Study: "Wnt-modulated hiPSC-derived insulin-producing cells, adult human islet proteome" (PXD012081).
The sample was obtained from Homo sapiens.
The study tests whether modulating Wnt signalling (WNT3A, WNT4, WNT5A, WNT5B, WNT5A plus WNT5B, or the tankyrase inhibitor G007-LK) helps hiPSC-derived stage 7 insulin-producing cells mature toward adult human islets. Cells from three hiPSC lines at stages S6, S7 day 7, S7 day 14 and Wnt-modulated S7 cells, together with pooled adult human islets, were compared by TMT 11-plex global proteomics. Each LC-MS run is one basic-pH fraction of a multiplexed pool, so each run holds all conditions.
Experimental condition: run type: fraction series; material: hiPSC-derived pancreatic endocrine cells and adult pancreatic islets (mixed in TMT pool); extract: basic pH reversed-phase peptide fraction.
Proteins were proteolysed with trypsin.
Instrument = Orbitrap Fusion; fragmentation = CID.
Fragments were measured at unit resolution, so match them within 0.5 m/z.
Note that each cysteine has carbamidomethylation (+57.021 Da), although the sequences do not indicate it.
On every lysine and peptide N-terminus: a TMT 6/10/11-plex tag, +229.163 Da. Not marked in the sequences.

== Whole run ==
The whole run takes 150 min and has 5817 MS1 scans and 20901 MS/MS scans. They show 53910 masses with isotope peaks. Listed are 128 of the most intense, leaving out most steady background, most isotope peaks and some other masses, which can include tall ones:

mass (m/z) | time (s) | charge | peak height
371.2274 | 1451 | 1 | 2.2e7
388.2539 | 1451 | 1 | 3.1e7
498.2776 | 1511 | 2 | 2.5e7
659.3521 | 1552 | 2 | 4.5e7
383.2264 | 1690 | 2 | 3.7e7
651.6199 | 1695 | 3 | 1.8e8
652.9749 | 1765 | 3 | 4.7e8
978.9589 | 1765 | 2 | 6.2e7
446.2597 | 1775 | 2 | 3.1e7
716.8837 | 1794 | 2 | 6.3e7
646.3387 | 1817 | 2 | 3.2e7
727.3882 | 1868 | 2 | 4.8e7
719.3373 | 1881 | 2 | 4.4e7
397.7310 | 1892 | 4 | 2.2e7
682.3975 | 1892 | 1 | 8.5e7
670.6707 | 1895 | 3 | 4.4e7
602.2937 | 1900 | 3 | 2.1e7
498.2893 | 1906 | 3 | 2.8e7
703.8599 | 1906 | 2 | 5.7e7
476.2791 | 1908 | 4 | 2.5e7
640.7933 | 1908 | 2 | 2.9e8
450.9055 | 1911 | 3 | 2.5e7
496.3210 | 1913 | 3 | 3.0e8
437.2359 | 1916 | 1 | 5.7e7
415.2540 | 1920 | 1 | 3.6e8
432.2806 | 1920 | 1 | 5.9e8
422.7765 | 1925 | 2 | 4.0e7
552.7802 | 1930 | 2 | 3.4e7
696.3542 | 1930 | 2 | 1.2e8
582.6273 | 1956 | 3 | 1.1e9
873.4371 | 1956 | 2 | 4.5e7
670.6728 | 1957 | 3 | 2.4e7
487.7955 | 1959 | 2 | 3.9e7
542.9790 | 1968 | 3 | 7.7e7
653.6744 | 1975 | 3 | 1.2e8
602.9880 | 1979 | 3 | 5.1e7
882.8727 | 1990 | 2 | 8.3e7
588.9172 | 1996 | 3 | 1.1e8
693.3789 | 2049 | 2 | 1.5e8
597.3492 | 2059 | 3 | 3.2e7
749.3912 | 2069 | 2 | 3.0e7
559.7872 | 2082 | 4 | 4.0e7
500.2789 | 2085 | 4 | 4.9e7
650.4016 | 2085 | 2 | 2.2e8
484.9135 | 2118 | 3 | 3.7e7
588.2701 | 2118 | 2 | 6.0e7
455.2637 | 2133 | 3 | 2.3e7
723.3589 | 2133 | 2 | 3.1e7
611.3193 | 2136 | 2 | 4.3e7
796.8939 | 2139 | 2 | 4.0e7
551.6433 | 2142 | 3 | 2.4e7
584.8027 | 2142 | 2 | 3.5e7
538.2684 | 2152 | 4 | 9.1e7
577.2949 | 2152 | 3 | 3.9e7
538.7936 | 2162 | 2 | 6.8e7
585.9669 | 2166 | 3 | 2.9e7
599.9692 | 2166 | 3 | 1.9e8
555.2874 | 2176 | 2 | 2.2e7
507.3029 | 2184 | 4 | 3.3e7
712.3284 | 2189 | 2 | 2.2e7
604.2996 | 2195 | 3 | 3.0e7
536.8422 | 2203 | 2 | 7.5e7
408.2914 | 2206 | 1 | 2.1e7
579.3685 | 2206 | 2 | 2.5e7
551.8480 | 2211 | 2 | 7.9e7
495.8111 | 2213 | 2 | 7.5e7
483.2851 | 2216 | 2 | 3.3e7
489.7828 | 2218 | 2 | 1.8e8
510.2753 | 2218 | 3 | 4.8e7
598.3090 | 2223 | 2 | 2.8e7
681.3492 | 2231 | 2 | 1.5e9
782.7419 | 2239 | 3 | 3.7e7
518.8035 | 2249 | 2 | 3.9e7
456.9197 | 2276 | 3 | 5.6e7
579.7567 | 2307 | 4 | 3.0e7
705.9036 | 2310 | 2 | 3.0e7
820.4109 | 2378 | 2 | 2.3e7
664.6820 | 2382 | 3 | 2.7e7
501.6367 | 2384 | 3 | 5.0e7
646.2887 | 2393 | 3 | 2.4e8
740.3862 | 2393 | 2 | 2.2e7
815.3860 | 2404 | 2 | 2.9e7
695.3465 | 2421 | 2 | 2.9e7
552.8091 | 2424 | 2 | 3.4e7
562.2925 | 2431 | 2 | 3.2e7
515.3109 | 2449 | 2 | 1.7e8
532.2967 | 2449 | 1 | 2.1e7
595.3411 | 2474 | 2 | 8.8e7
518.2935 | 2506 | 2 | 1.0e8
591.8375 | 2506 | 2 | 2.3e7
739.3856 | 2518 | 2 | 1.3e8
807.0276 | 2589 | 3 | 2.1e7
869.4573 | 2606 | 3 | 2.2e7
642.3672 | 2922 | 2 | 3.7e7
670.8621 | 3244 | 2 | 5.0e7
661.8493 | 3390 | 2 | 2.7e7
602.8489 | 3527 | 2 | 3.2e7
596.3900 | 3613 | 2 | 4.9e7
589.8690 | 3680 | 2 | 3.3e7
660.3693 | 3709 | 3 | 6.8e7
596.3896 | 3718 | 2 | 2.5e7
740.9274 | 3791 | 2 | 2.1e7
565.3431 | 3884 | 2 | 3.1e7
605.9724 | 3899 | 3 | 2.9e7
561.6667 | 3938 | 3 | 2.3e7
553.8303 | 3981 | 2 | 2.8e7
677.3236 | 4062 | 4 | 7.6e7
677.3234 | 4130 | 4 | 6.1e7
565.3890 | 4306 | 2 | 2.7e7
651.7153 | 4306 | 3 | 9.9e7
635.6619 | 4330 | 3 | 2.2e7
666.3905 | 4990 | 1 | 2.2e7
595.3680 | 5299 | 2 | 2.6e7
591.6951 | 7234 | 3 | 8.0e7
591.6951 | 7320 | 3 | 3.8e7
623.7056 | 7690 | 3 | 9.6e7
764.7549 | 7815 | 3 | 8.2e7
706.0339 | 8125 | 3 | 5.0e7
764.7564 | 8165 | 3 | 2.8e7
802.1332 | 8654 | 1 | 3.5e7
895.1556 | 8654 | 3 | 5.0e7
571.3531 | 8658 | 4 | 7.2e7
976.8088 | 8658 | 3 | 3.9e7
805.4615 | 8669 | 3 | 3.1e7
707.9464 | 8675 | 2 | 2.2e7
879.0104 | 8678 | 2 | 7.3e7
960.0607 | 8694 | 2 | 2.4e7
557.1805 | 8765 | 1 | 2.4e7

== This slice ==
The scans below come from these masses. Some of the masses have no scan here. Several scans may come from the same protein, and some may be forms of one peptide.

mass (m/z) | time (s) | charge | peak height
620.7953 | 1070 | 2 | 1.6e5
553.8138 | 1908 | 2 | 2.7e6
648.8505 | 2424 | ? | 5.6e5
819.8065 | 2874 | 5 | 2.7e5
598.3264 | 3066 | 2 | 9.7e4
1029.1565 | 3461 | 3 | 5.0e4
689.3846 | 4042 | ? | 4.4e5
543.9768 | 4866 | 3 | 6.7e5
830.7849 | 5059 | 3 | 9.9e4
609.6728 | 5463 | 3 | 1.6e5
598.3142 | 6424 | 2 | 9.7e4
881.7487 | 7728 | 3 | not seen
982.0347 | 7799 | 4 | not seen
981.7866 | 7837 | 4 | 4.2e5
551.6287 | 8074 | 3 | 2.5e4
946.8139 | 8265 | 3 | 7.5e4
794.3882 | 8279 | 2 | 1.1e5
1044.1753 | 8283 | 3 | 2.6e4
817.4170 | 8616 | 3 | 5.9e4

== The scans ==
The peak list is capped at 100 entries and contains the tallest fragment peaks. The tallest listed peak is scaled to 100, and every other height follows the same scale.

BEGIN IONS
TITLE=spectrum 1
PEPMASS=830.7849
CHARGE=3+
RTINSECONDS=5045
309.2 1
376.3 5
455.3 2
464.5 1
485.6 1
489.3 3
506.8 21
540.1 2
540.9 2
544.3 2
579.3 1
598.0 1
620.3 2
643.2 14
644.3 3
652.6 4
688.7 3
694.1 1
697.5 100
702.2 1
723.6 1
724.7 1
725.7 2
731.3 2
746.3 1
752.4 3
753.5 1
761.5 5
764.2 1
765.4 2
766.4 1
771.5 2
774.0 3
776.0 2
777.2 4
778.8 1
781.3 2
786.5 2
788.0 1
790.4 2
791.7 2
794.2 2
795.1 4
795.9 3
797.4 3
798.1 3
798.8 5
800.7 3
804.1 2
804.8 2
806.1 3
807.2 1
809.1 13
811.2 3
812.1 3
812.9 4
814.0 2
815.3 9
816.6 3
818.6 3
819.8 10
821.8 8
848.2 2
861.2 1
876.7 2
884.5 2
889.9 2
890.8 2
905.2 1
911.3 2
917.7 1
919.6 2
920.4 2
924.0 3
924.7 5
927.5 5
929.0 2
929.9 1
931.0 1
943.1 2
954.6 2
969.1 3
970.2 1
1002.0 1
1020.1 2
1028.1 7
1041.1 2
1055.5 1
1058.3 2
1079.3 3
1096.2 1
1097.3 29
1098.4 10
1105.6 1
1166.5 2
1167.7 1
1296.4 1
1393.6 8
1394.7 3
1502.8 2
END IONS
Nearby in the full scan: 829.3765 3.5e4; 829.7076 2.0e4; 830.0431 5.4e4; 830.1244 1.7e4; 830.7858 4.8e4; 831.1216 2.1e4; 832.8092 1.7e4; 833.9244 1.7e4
Putative peptide: AGGEVPAGTQPPQQQYYLK
Est. probability: 0.99
Other possibilities: none found
Fragment annotation:
376.3 → y1
489.3 → y2
815.3 → y4
1393.6 → y9
697.5 → y9^2
761.5 → y10^2
924.7 → y14^2
643.2 → b5
811.2 → b7
1097.3 → b10
797.4 → y4-18
644.3 → b5+i
1098.4 → b10+i
1394.7 → y9+i

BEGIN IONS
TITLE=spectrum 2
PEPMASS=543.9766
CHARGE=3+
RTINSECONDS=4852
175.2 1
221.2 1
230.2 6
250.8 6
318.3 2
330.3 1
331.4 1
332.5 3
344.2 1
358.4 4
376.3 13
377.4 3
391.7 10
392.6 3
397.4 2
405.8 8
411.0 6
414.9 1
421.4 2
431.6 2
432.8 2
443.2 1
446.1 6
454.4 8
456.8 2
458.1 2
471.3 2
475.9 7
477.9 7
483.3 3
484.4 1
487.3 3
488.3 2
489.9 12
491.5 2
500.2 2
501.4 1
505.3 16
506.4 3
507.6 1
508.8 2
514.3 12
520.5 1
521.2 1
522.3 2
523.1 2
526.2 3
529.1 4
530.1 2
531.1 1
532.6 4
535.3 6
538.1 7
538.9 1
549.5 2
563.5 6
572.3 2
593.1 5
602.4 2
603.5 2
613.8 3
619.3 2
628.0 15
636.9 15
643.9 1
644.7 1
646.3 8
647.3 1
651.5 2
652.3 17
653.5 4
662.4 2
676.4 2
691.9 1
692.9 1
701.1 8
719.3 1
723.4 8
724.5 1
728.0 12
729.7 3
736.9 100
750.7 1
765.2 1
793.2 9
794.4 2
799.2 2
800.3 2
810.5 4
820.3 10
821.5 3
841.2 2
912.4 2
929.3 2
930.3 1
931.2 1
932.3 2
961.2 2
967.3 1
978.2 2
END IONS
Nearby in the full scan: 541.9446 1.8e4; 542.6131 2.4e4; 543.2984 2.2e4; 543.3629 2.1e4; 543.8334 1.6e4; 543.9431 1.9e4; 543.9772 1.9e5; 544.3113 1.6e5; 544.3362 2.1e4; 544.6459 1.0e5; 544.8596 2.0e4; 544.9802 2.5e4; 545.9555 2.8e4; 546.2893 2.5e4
Putative peptide: NRYFPAFEK
Est. probability: 0.99
Other possibilities: none found
Fragment annotation:
376.3 → y1
505.3 → y2
652.3 → y3
723.4 → y4
820.3 → y5
810.5 → b4
405.8 → b4^2
489.9 → b6^2
628.0 → b8^2
487.3 → y2-18
646.3 → b3-17
377.4 → y1+i
506.4 → y2+i
647.3 → b3-17+i
653.5 → y3+i
724.5 → y4+i

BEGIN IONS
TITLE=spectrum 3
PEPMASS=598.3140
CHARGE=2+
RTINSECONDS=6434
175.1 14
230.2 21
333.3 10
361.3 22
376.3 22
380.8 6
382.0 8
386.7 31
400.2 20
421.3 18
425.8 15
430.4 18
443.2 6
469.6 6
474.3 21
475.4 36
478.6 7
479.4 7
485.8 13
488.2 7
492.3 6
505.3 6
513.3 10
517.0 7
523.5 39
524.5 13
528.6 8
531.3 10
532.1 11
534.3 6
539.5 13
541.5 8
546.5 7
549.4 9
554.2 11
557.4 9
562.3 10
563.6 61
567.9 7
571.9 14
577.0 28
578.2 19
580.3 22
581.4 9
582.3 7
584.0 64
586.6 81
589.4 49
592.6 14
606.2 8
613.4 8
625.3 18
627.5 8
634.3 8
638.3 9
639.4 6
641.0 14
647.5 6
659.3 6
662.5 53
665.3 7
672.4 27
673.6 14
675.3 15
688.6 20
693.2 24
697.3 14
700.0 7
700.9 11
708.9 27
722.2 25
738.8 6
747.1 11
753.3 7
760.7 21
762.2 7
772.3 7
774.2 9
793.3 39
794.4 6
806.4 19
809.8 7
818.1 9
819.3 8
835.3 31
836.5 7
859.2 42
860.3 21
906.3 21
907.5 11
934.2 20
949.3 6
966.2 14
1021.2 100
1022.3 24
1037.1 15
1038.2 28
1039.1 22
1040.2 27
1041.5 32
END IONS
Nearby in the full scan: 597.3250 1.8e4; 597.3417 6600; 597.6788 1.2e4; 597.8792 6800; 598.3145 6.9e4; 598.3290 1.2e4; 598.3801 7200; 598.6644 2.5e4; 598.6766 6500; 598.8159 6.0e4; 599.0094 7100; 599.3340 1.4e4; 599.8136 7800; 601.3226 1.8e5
Putative peptide: MIGMMLDR
Est. probability: 0.99
Other possibilities: none found
Fragment annotation:
175.1 → y1
534.3 → y4
665.3 → y5
722.2 → y6
835.3 → y7
361.3 → b1
474.3 → b2
531.3 → b3
662.5 → b4
793.3 → b5
906.3 → b6
1021.2 → b7
513.3 → b3-18
634.3 → a4
333.3 → y5^2 or a1
589.4 → precursor-18^2
794.4 → b5+i
836.5 → y7+i
907.5 → b6+i
1022.3 → b7+i

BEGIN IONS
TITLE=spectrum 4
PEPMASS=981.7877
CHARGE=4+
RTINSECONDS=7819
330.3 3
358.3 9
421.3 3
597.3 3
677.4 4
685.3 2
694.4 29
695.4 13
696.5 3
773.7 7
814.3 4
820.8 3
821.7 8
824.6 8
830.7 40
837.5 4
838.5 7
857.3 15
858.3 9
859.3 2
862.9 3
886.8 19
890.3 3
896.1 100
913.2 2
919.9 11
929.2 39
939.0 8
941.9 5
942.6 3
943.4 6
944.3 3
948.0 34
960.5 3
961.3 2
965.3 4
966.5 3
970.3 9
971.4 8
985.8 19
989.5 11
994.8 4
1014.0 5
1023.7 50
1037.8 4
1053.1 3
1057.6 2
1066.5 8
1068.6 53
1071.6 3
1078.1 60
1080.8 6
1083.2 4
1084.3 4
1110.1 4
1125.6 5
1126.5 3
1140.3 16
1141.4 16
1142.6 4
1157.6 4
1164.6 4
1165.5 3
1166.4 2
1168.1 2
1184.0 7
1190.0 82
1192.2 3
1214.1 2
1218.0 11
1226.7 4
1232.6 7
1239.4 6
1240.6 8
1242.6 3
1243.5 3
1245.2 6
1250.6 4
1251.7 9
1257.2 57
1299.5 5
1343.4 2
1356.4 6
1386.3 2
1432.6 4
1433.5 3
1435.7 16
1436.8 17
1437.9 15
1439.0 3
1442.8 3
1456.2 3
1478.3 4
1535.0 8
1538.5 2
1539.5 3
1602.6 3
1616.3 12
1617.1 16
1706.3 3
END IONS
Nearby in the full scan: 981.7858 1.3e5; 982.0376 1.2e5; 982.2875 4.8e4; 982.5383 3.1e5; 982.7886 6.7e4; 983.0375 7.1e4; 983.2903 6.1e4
Putative peptide: QPTEEEASSKEDSAPSKPVVGIIYPPPEVR
Est. probability: 0.99
Other possibilities: none found
Fragment annotation:
597.3 → y5
694.4 → y6
857.3 → y7
970.3 → y8
1140.3 → y10
1435.7 → y13
989.5 → y16^2
1068.6 → y18^2
1125.6 → y19^2
1190.0 → y20^2
358.3 → b1
685.3 → b4
814.3 → b5
943.4 → b6
830.7 → b17^3
929.2 → b20^3
948.0 → b21^3
985.8 → b22^3
1616.3 → b24^2
1218.0 → b28^3
695.4 → y6+i
858.3 → y7+i
944.3 → b6+i
1436.8 → y13+i

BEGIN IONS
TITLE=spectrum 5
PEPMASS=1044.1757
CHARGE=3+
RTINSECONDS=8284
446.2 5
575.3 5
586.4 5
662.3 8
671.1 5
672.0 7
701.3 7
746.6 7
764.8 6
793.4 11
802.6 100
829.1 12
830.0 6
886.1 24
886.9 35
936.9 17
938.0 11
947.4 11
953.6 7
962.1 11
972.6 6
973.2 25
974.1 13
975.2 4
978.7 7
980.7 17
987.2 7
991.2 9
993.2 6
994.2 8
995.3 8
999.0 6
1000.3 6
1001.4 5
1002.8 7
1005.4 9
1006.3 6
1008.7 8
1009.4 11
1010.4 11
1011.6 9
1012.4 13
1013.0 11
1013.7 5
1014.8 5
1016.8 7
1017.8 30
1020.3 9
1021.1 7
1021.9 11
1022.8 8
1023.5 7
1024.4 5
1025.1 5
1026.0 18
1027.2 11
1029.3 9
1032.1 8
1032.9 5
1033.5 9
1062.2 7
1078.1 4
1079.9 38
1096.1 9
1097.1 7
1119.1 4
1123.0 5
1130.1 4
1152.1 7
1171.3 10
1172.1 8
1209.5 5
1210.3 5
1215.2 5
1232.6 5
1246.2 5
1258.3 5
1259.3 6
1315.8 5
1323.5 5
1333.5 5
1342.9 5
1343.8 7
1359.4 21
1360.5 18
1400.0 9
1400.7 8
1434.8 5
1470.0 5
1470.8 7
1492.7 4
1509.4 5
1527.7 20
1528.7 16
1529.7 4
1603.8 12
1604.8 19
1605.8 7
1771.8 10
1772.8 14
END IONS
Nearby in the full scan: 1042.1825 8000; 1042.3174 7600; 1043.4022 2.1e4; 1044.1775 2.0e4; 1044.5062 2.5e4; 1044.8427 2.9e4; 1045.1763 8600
Putative peptide: AEAEAGAGSPTSTPAPPEALSSEMSELSAR
Est. probability: 0.99
Other possibilities: none found
Fragment annotation:
446.2 → y4
575.3 → y5
662.3 → y6
793.4 → y7
1009.4 → y9
1209.5 → y11
1603.8 → y15
802.6 → y15^2
1771.8 → y17
886.9 → y17^2
936.9 → y18^2
980.7 → y19^2
1079.9 → y21^2
1123.0 → y22^2
1315.8 → y27^2
701.3 → b5
973.2 → b9
1171.3 → b11
1359.4 → b13
1527.7 → b15
1017.8 → b20^2
1400.0 → b27^2
991.2 → y9-18
1021.9 → y20-18^2
829.1 → b7 or y16-18^2
1096.1 → b22-18^2 or y10
974.1 → b9+i
1172.1 → b11+i
1360.5 → b13+i
1528.7 → b15+i

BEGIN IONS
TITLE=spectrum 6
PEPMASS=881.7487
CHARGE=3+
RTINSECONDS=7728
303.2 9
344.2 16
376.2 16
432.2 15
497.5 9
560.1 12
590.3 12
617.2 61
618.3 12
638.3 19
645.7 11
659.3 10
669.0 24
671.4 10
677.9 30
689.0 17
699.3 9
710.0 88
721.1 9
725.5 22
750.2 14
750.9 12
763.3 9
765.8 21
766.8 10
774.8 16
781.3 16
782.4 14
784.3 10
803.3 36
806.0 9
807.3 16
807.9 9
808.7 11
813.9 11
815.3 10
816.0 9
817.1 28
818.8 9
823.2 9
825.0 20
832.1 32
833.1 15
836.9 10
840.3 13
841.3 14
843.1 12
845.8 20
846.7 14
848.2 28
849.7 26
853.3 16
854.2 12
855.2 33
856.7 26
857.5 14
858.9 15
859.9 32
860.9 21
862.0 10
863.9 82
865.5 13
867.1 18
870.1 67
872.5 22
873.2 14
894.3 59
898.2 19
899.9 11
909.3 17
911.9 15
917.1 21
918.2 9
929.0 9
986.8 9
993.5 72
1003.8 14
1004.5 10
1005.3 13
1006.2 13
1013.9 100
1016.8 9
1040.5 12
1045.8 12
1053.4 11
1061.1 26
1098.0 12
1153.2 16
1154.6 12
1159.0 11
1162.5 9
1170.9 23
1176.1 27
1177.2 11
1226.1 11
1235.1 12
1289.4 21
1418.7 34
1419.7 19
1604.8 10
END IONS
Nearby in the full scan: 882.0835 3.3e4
Putative peptide: FSESTIVCNSLDGSNWGQEQR
Est. probability: 0.99
Other possibilities: none found
Fragment annotation:
303.2 → y2
432.2 → y3
560.1 → y4
617.2 → y5
803.3 → y6
917.1 → y7
1004.5 → y8
1289.4 → y11
689.0 → y12^2
781.3 → b5
894.3 → b6
993.5 → b7
1153.2 → b8
677.9 → b10^2
863.9 → b14^2
1013.9 → b16^2
1170.9 → b19^2
1235.1 → b20^2
763.3 → b5-18
618.3 → y5+i
918.2 → y7+i

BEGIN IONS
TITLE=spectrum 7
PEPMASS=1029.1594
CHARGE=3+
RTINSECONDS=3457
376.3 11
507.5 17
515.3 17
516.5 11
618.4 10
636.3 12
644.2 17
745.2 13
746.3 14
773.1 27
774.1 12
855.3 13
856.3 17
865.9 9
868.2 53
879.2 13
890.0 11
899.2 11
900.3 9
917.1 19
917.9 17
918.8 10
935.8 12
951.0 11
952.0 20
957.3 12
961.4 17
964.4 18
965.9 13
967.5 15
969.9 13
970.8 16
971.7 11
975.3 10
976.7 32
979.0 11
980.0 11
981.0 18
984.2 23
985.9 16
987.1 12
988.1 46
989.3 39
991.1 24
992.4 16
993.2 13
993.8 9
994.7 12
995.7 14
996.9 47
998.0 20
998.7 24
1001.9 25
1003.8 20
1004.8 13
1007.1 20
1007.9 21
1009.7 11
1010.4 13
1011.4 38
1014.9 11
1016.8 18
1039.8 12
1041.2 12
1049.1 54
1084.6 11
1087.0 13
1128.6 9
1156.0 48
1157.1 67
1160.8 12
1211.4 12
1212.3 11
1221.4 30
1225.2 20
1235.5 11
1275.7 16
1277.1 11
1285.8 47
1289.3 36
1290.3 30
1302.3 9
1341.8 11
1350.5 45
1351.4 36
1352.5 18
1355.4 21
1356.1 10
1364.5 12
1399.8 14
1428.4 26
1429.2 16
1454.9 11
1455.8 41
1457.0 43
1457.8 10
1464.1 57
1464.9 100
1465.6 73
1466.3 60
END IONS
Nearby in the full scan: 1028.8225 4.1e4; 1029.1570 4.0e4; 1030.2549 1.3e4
Putative peptide: GVEEEGSAPAGCGFRPASSENEEMK picked at isotope +2
Est. probability: 0.95
Other possibilities: none found
Fragment annotation:
636.3 → y3
879.2 → y5
1350.5 → y10
935.8 → y14^2
964.4 → y15^2
1156.0 → y20^2
515.3 → b3
644.2 → b4
773.1 → b5
988.1 → b8
994.7 → b18^2
1289.3 → b23^2
774.1 → b5+i
1351.4 → y10+i

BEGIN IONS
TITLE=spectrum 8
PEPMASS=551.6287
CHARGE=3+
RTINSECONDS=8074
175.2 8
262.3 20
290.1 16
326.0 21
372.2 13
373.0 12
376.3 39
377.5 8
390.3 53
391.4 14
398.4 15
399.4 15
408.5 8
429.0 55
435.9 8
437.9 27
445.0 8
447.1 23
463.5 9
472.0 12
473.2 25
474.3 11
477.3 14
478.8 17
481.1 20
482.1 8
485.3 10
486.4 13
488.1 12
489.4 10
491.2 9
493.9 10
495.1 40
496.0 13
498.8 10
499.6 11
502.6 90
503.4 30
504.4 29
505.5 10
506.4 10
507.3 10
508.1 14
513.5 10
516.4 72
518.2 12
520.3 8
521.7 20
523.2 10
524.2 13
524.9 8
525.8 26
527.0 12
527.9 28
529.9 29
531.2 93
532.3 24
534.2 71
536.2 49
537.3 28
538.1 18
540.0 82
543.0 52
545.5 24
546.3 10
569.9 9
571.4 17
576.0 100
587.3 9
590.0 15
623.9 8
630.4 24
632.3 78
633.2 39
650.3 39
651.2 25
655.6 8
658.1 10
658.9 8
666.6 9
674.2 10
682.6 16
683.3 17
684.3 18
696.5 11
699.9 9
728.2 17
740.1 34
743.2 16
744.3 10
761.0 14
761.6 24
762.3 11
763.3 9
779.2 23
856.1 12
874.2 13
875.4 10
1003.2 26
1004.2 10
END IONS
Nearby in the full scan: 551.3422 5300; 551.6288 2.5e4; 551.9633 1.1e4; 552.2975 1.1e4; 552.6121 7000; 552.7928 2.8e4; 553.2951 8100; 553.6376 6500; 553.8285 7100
Putative peptide: LDDTSLEFLQSR
Est. probability: 0.99
Other possibilities: none found
Fragment annotation:
175.2 → y1
262.3 → y2
650.3 → y5
674.2 → b4
502.6 → b7^2
576.0 → b8^2
632.3 → b9^2
696.5 → b10^2
740.1 → b11^2
429.0 → b6-18^2
390.3 → y3 or y6^2
437.9 → b6^2 or y7-18^2

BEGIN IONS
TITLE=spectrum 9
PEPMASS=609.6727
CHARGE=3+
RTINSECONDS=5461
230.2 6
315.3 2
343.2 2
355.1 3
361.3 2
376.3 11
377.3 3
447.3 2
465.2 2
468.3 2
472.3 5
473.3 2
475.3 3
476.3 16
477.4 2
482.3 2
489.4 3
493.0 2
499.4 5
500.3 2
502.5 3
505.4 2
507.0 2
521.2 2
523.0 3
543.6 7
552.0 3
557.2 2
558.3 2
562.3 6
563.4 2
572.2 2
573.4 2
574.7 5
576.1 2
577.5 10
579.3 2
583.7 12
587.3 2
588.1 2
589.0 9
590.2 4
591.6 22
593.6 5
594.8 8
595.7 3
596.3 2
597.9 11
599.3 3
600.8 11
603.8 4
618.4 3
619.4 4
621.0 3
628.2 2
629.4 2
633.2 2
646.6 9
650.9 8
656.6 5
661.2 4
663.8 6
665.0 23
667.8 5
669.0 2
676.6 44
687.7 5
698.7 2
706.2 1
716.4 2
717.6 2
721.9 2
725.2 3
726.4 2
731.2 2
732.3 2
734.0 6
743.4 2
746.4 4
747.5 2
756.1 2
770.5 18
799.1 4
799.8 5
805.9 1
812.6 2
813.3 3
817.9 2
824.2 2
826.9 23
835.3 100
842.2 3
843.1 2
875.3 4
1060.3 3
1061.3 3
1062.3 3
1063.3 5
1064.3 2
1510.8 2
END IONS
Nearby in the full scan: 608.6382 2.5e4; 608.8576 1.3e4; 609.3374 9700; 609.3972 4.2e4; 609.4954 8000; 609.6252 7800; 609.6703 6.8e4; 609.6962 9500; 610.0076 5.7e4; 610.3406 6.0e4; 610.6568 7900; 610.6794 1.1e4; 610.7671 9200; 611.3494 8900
Putative peptide: MDNAYKFPNLR
Est. probability: 0.99
Other possibilities: none found
Fragment annotation:
499.4 → y4
646.6 → y5
502.5 → y6^2
583.7 → y7^2
619.4 → y8^2
676.6 → y9^2
734.0 → y10^2
476.3 → b2
591.6 → b6^2
665.0 → b7^2
770.5 → b9^2
826.9 → b10^2
572.2 → b3-18
562.3 → a3
477.4 → b2+i
500.3 → y4+i

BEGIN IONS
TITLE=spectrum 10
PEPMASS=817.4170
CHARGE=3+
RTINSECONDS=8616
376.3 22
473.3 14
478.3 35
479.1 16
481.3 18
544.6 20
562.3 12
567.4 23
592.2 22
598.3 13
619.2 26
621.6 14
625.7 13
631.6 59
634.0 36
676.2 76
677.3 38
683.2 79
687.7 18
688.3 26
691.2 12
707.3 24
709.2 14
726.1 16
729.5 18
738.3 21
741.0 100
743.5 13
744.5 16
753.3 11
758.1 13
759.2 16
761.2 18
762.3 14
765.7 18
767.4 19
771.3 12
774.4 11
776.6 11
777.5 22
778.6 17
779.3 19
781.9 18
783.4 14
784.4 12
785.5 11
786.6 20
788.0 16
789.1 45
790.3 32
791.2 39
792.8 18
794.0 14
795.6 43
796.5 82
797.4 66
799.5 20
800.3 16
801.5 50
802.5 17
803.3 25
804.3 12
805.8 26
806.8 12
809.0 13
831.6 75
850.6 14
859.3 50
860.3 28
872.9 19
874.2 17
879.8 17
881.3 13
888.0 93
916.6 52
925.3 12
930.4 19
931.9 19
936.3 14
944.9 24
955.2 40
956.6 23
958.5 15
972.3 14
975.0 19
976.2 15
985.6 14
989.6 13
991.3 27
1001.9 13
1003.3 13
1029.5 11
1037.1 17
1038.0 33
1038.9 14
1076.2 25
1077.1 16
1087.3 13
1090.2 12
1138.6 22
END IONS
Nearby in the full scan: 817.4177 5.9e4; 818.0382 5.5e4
Putative peptide: NHPEPTLDQLTDALGGNLCR
Est. probability: 0.99
Other possibilities: none found
Fragment annotation:
562.3 → y4
619.2 → y5
676.2 → y6
789.1 → y7
985.6 → y18^2
481.3 → b2
707.3 → b4
567.4 → b8^2
631.6 → b9^2
738.3 → b11^2
795.6 → b12^2
831.6 → b13^2
888.0 → b14^2
916.6 → b15^2
944.9 → b16^2
1001.9 → b17^2
1138.6 → b19^2
677.3 → y6+i

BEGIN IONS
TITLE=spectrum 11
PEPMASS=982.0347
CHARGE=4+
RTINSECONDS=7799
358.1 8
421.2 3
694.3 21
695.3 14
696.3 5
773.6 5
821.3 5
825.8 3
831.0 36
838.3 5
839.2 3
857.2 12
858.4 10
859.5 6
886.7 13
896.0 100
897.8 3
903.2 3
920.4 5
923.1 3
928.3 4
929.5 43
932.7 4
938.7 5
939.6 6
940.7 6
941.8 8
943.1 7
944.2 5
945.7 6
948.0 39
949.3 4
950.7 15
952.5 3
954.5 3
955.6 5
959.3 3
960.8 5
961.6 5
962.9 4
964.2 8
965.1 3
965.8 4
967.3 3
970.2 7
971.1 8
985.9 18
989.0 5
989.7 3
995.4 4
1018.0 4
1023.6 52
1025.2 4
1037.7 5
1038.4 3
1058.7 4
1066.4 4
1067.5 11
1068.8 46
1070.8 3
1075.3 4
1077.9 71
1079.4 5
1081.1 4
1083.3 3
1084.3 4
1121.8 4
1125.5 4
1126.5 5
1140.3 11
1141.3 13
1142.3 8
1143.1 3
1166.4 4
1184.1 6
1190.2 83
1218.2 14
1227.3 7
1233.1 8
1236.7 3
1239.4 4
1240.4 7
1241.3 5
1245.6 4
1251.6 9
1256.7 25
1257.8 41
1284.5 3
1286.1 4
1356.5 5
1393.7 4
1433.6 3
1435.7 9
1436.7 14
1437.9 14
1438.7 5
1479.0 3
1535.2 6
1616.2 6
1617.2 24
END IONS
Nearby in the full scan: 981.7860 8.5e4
Compared with scan 4, this peptide measures about 0.99 Da heavier. Shared peaks include scan 4's b24^2, b28^3, y6, y7, y10, y13, y19^2 and y20^2.
Putative peptide: Q(+0.98)PTEEEASSKEDSAPSKPVVGIIYPPPEVR
Est. probability: 0.90
Other possibilities: none found
Fragment annotation:
694.3 → y6
857.2 → y7
1140.3 → y10
1435.7 → y13
1125.5 → y19^2
1190.2 → y20^2
1067.5 → b16^2
831.0 → b17^3
929.5 → b20^3
948.0 → b21^3
985.9 → b22^3
1616.2 → b24^2
1077.9 → b24^3
1218.2 → b28^3
952.5 → y8-18
896.0 → b12^2 or b19^3
1023.6 → b15^2 or b23^3

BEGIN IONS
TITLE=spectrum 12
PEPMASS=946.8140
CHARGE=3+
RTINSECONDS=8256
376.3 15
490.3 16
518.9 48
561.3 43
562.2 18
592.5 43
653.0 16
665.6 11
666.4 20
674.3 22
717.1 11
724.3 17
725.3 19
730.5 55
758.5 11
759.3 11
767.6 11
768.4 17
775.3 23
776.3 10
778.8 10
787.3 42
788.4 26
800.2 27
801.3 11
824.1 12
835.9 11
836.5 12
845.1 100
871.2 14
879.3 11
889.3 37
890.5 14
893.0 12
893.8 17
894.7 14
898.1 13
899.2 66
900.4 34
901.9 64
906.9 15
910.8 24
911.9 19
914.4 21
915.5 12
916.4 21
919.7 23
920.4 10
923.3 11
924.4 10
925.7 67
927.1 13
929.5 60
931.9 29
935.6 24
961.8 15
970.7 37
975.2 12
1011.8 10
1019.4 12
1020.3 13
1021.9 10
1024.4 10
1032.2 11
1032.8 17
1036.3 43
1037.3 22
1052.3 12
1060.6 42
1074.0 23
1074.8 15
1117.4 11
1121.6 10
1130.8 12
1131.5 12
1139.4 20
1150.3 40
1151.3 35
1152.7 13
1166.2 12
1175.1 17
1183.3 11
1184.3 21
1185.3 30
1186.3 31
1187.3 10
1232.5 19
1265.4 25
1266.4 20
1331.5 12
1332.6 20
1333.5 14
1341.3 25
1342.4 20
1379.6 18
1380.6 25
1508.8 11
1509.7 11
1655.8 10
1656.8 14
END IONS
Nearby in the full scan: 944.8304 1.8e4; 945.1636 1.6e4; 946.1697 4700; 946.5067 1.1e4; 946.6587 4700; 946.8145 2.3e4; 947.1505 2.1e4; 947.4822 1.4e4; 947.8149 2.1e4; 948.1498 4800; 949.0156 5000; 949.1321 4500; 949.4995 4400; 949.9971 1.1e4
Putative peptide: NVNNEVHFFENN(+0.98)NFNTIANK
Est. probability: 0.55
Other possibilities: NVNNEVHFFENNNFN(+0.98)TIANK - 0.20; NVNNEVHFFENNN(+0.98)FNTIANK - 0.15
Positional isomers that this scan does not fully resolve.
Fragment annotation for the leading candidate:
490.3 → y2
561.3 → y3
674.3 → y4
775.3 → y5
889.3 → y6
1150.3 → y8
1265.4 → y9
1379.6 → y10
970.7 → y14^2
800.2 → b5
899.2 → b6
1183.3 → b8
592.5 → b8^2
665.6 → b9^2
730.5 → b10^2
787.3 → b11^2
845.1 → b12^2
975.2 → b14^2
1032.2 → b15^2
1139.4 → b17^2
1175.1 → b18^2
835.9 → b12-18^2
1074.0 → b16-18^2
518.9 → b7^2 or y7^2
901.9 → y13^2 or b13^2
1036.3 → y7 or b7
562.2 → y3+i
776.3 → y5+i
801.3 → b5+i
890.5 → y6+i
900.4 → b6+i
1151.3 → y8+i
1266.4 → y9+i

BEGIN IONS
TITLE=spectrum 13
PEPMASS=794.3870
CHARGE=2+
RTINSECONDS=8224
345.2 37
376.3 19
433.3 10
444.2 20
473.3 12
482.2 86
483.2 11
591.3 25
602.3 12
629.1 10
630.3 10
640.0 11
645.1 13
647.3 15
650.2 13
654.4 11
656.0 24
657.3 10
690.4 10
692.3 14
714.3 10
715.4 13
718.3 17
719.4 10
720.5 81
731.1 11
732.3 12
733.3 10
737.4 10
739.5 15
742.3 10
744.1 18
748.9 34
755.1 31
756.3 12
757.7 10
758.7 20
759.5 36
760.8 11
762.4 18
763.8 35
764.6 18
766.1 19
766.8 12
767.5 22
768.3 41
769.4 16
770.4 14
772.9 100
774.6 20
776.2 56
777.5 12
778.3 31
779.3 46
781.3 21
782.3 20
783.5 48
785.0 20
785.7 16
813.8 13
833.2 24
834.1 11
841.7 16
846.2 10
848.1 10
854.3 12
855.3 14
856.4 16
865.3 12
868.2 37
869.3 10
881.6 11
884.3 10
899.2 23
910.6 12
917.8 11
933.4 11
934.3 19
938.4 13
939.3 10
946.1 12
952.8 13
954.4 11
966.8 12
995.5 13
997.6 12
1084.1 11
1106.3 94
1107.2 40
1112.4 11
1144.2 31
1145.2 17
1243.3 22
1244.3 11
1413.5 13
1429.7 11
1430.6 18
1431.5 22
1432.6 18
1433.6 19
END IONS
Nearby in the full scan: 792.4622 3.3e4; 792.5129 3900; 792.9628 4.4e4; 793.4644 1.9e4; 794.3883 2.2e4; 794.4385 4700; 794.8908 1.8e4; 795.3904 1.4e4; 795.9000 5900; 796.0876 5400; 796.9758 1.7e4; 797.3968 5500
Putative peptide: DVFELTGDFCR
Est. probability: 0.99
Other possibilities: none found
Fragment annotation:
482.2 → y3
755.1 → y6
868.2 → y7
1144.2 → y9
1243.3 → y10
345.2 → b1
444.2 → b2
591.3 → b3
833.2 → b5
934.3 → b6
1106.3 → b8
1413.5 → b10
483.2 → y3+i
756.3 → y6+i
834.1 → b5+i
869.3 → y7+i
1107.2 → b8+i
1145.2 → y9+i
1244.3 → y10+i

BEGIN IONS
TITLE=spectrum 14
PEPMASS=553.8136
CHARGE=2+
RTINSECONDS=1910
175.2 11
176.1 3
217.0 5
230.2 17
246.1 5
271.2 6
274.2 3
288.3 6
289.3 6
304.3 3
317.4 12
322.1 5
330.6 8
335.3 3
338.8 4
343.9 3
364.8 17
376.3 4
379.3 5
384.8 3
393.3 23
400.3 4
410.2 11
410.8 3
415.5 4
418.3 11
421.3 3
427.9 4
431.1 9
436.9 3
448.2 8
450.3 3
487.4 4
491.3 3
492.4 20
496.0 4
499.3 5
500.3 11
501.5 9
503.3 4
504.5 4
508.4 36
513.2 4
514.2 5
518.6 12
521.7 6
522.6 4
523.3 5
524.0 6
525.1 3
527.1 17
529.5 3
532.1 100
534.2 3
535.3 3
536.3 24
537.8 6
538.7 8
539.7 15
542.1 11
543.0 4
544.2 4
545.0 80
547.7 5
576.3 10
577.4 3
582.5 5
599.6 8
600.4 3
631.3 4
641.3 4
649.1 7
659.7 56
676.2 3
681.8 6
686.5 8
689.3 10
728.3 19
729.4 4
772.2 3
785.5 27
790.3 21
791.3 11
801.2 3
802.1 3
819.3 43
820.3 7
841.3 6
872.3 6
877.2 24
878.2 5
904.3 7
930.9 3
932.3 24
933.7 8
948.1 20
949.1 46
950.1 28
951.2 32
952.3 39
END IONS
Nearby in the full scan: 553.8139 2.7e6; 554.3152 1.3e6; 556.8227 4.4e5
Putative peptide: STLQCIR
Est. probability: 0.99
Other possibilities: none found
Fragment annotation:
175.2 → y1
288.3 → y2
448.2 → y3
576.3 → y4
689.3 → y5
790.3 → y6
317.4 → b1
418.3 → b2
819.3 → b5
271.2 → y2-17
431.1 → y3-17
400.3 → b2-18
641.3 → b4-18
503.3 → a3
545.0 → precursor-18^2
577.4 → y4+i
791.3 → y6+i
820.3 → b5+i

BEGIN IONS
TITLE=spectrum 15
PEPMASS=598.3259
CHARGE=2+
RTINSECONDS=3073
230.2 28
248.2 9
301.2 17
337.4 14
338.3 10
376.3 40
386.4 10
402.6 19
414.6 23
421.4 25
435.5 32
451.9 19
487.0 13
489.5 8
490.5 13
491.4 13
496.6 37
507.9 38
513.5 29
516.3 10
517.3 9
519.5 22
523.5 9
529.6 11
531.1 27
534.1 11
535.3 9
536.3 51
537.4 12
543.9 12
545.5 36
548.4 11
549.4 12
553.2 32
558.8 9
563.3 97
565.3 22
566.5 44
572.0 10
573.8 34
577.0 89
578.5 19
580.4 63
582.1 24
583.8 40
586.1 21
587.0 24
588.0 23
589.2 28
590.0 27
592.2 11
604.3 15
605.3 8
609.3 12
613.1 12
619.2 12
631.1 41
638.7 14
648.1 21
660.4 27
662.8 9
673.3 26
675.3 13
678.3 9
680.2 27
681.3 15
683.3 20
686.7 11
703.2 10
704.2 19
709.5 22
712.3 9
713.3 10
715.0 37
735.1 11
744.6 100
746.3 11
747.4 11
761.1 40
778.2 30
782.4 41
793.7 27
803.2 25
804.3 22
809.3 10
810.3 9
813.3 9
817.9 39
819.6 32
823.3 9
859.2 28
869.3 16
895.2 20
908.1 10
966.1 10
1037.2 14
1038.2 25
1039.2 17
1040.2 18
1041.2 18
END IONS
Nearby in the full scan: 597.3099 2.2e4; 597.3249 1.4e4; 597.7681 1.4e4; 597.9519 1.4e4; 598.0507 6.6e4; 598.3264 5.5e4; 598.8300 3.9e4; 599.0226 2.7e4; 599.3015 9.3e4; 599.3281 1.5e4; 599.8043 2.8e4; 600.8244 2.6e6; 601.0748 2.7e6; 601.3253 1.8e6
Putative peptide: AIVFSGCGR
Est. probability: 0.90
Other possibilities: none found
Fragment annotation:
536.3 → y5
683.3 → y6
782.4 → y7
301.2 → b1
414.6 → b2
513.5 → b3
660.4 → b4
386.4 → a2
537.4 → y5+i

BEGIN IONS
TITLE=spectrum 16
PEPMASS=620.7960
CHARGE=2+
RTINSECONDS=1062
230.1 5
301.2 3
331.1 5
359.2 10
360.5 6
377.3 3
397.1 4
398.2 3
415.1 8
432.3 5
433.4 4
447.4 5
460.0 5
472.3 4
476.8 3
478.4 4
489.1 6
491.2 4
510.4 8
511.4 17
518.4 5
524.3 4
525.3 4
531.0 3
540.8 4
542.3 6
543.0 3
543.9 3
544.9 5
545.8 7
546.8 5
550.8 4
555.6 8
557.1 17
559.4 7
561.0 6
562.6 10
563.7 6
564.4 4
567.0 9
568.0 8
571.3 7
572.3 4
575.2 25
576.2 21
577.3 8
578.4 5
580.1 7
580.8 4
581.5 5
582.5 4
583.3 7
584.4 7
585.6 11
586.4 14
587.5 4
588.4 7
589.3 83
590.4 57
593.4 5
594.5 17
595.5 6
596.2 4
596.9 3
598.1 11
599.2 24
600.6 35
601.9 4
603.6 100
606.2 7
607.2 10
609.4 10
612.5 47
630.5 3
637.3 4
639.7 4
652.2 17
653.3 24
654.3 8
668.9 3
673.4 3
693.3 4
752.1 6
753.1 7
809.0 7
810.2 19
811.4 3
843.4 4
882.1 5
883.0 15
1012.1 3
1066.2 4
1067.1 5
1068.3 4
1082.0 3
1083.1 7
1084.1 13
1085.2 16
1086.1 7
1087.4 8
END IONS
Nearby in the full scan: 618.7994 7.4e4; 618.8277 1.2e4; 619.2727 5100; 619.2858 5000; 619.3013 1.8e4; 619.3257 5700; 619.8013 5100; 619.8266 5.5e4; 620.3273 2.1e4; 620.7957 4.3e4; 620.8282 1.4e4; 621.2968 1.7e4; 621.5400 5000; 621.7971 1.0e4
Putative peptide: ETEYGPCR
Est. probability: 0.99
Other possibilities: none found
Fragment annotation:
489.1 → y4
652.2 → y5
359.2 → b1
589.3 → b3
415.1 → y3-17
571.3 → b3-18
331.1 → a1

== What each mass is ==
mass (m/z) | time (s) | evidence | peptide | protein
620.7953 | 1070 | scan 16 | ETEYGPCR | IGFBP3
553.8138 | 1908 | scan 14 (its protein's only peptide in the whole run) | STLQCIR | WDR3 (rests on one peptide)
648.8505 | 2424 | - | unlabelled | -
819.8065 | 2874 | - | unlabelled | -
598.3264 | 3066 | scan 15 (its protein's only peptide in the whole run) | AIVFSGCGR | RPP25 (rests on one peptide)
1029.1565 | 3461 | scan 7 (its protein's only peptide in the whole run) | GVEEEGSAPAGCGFRPASSENEEMK picked at isotope +2 | PPIP5K1 (rests on one peptide)
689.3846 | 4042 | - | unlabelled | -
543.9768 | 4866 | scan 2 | NRYFPAFEK | GSTA1 (or a close relative)
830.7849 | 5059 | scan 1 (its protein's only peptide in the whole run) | AGGEVPAGTQPPQQQYYLK | LRATD1 (rests on one peptide)
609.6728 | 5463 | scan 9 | MDNAYKFPNLR | AOX1
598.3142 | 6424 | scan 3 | MIGMMLDR | WDR36
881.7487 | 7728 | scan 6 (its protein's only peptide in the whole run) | FSESTIVCNSLDGSNWGQEQR | LGALS2 (rests on one peptide)
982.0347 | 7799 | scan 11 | Q(+0.98)PTEEEASSKEDSAPSKPVVGIIYPPPEVR | SF3A1
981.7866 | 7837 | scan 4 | QPTEEEASSKEDSAPSKPVVGIIYPPPEVR | SF3A1
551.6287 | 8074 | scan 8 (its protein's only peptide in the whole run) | LDDTSLEFLQSR | FBXL4 (rests on one peptide)
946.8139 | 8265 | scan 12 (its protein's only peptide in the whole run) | NVNNEVHFFENN(+0.98)NFNTIANK (site uncertain) | EIF2A (rests on one peptide)
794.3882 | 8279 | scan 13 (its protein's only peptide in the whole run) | DVFELTGDFCR | CXXC1 (rests on one peptide)
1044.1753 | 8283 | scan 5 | AEAEAGAGSPTSTPAPPEALSSEMSELSAR | CAMSAP3
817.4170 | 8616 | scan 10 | NHPEPTLDQLTDALGGNLCR | AOX1

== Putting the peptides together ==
- Scans 9 and 10: 2 peptides of Aldehyde oxidase (AOX1, Q06278). These scans cover residues 131-150 and 894-904 of its 1338 residues.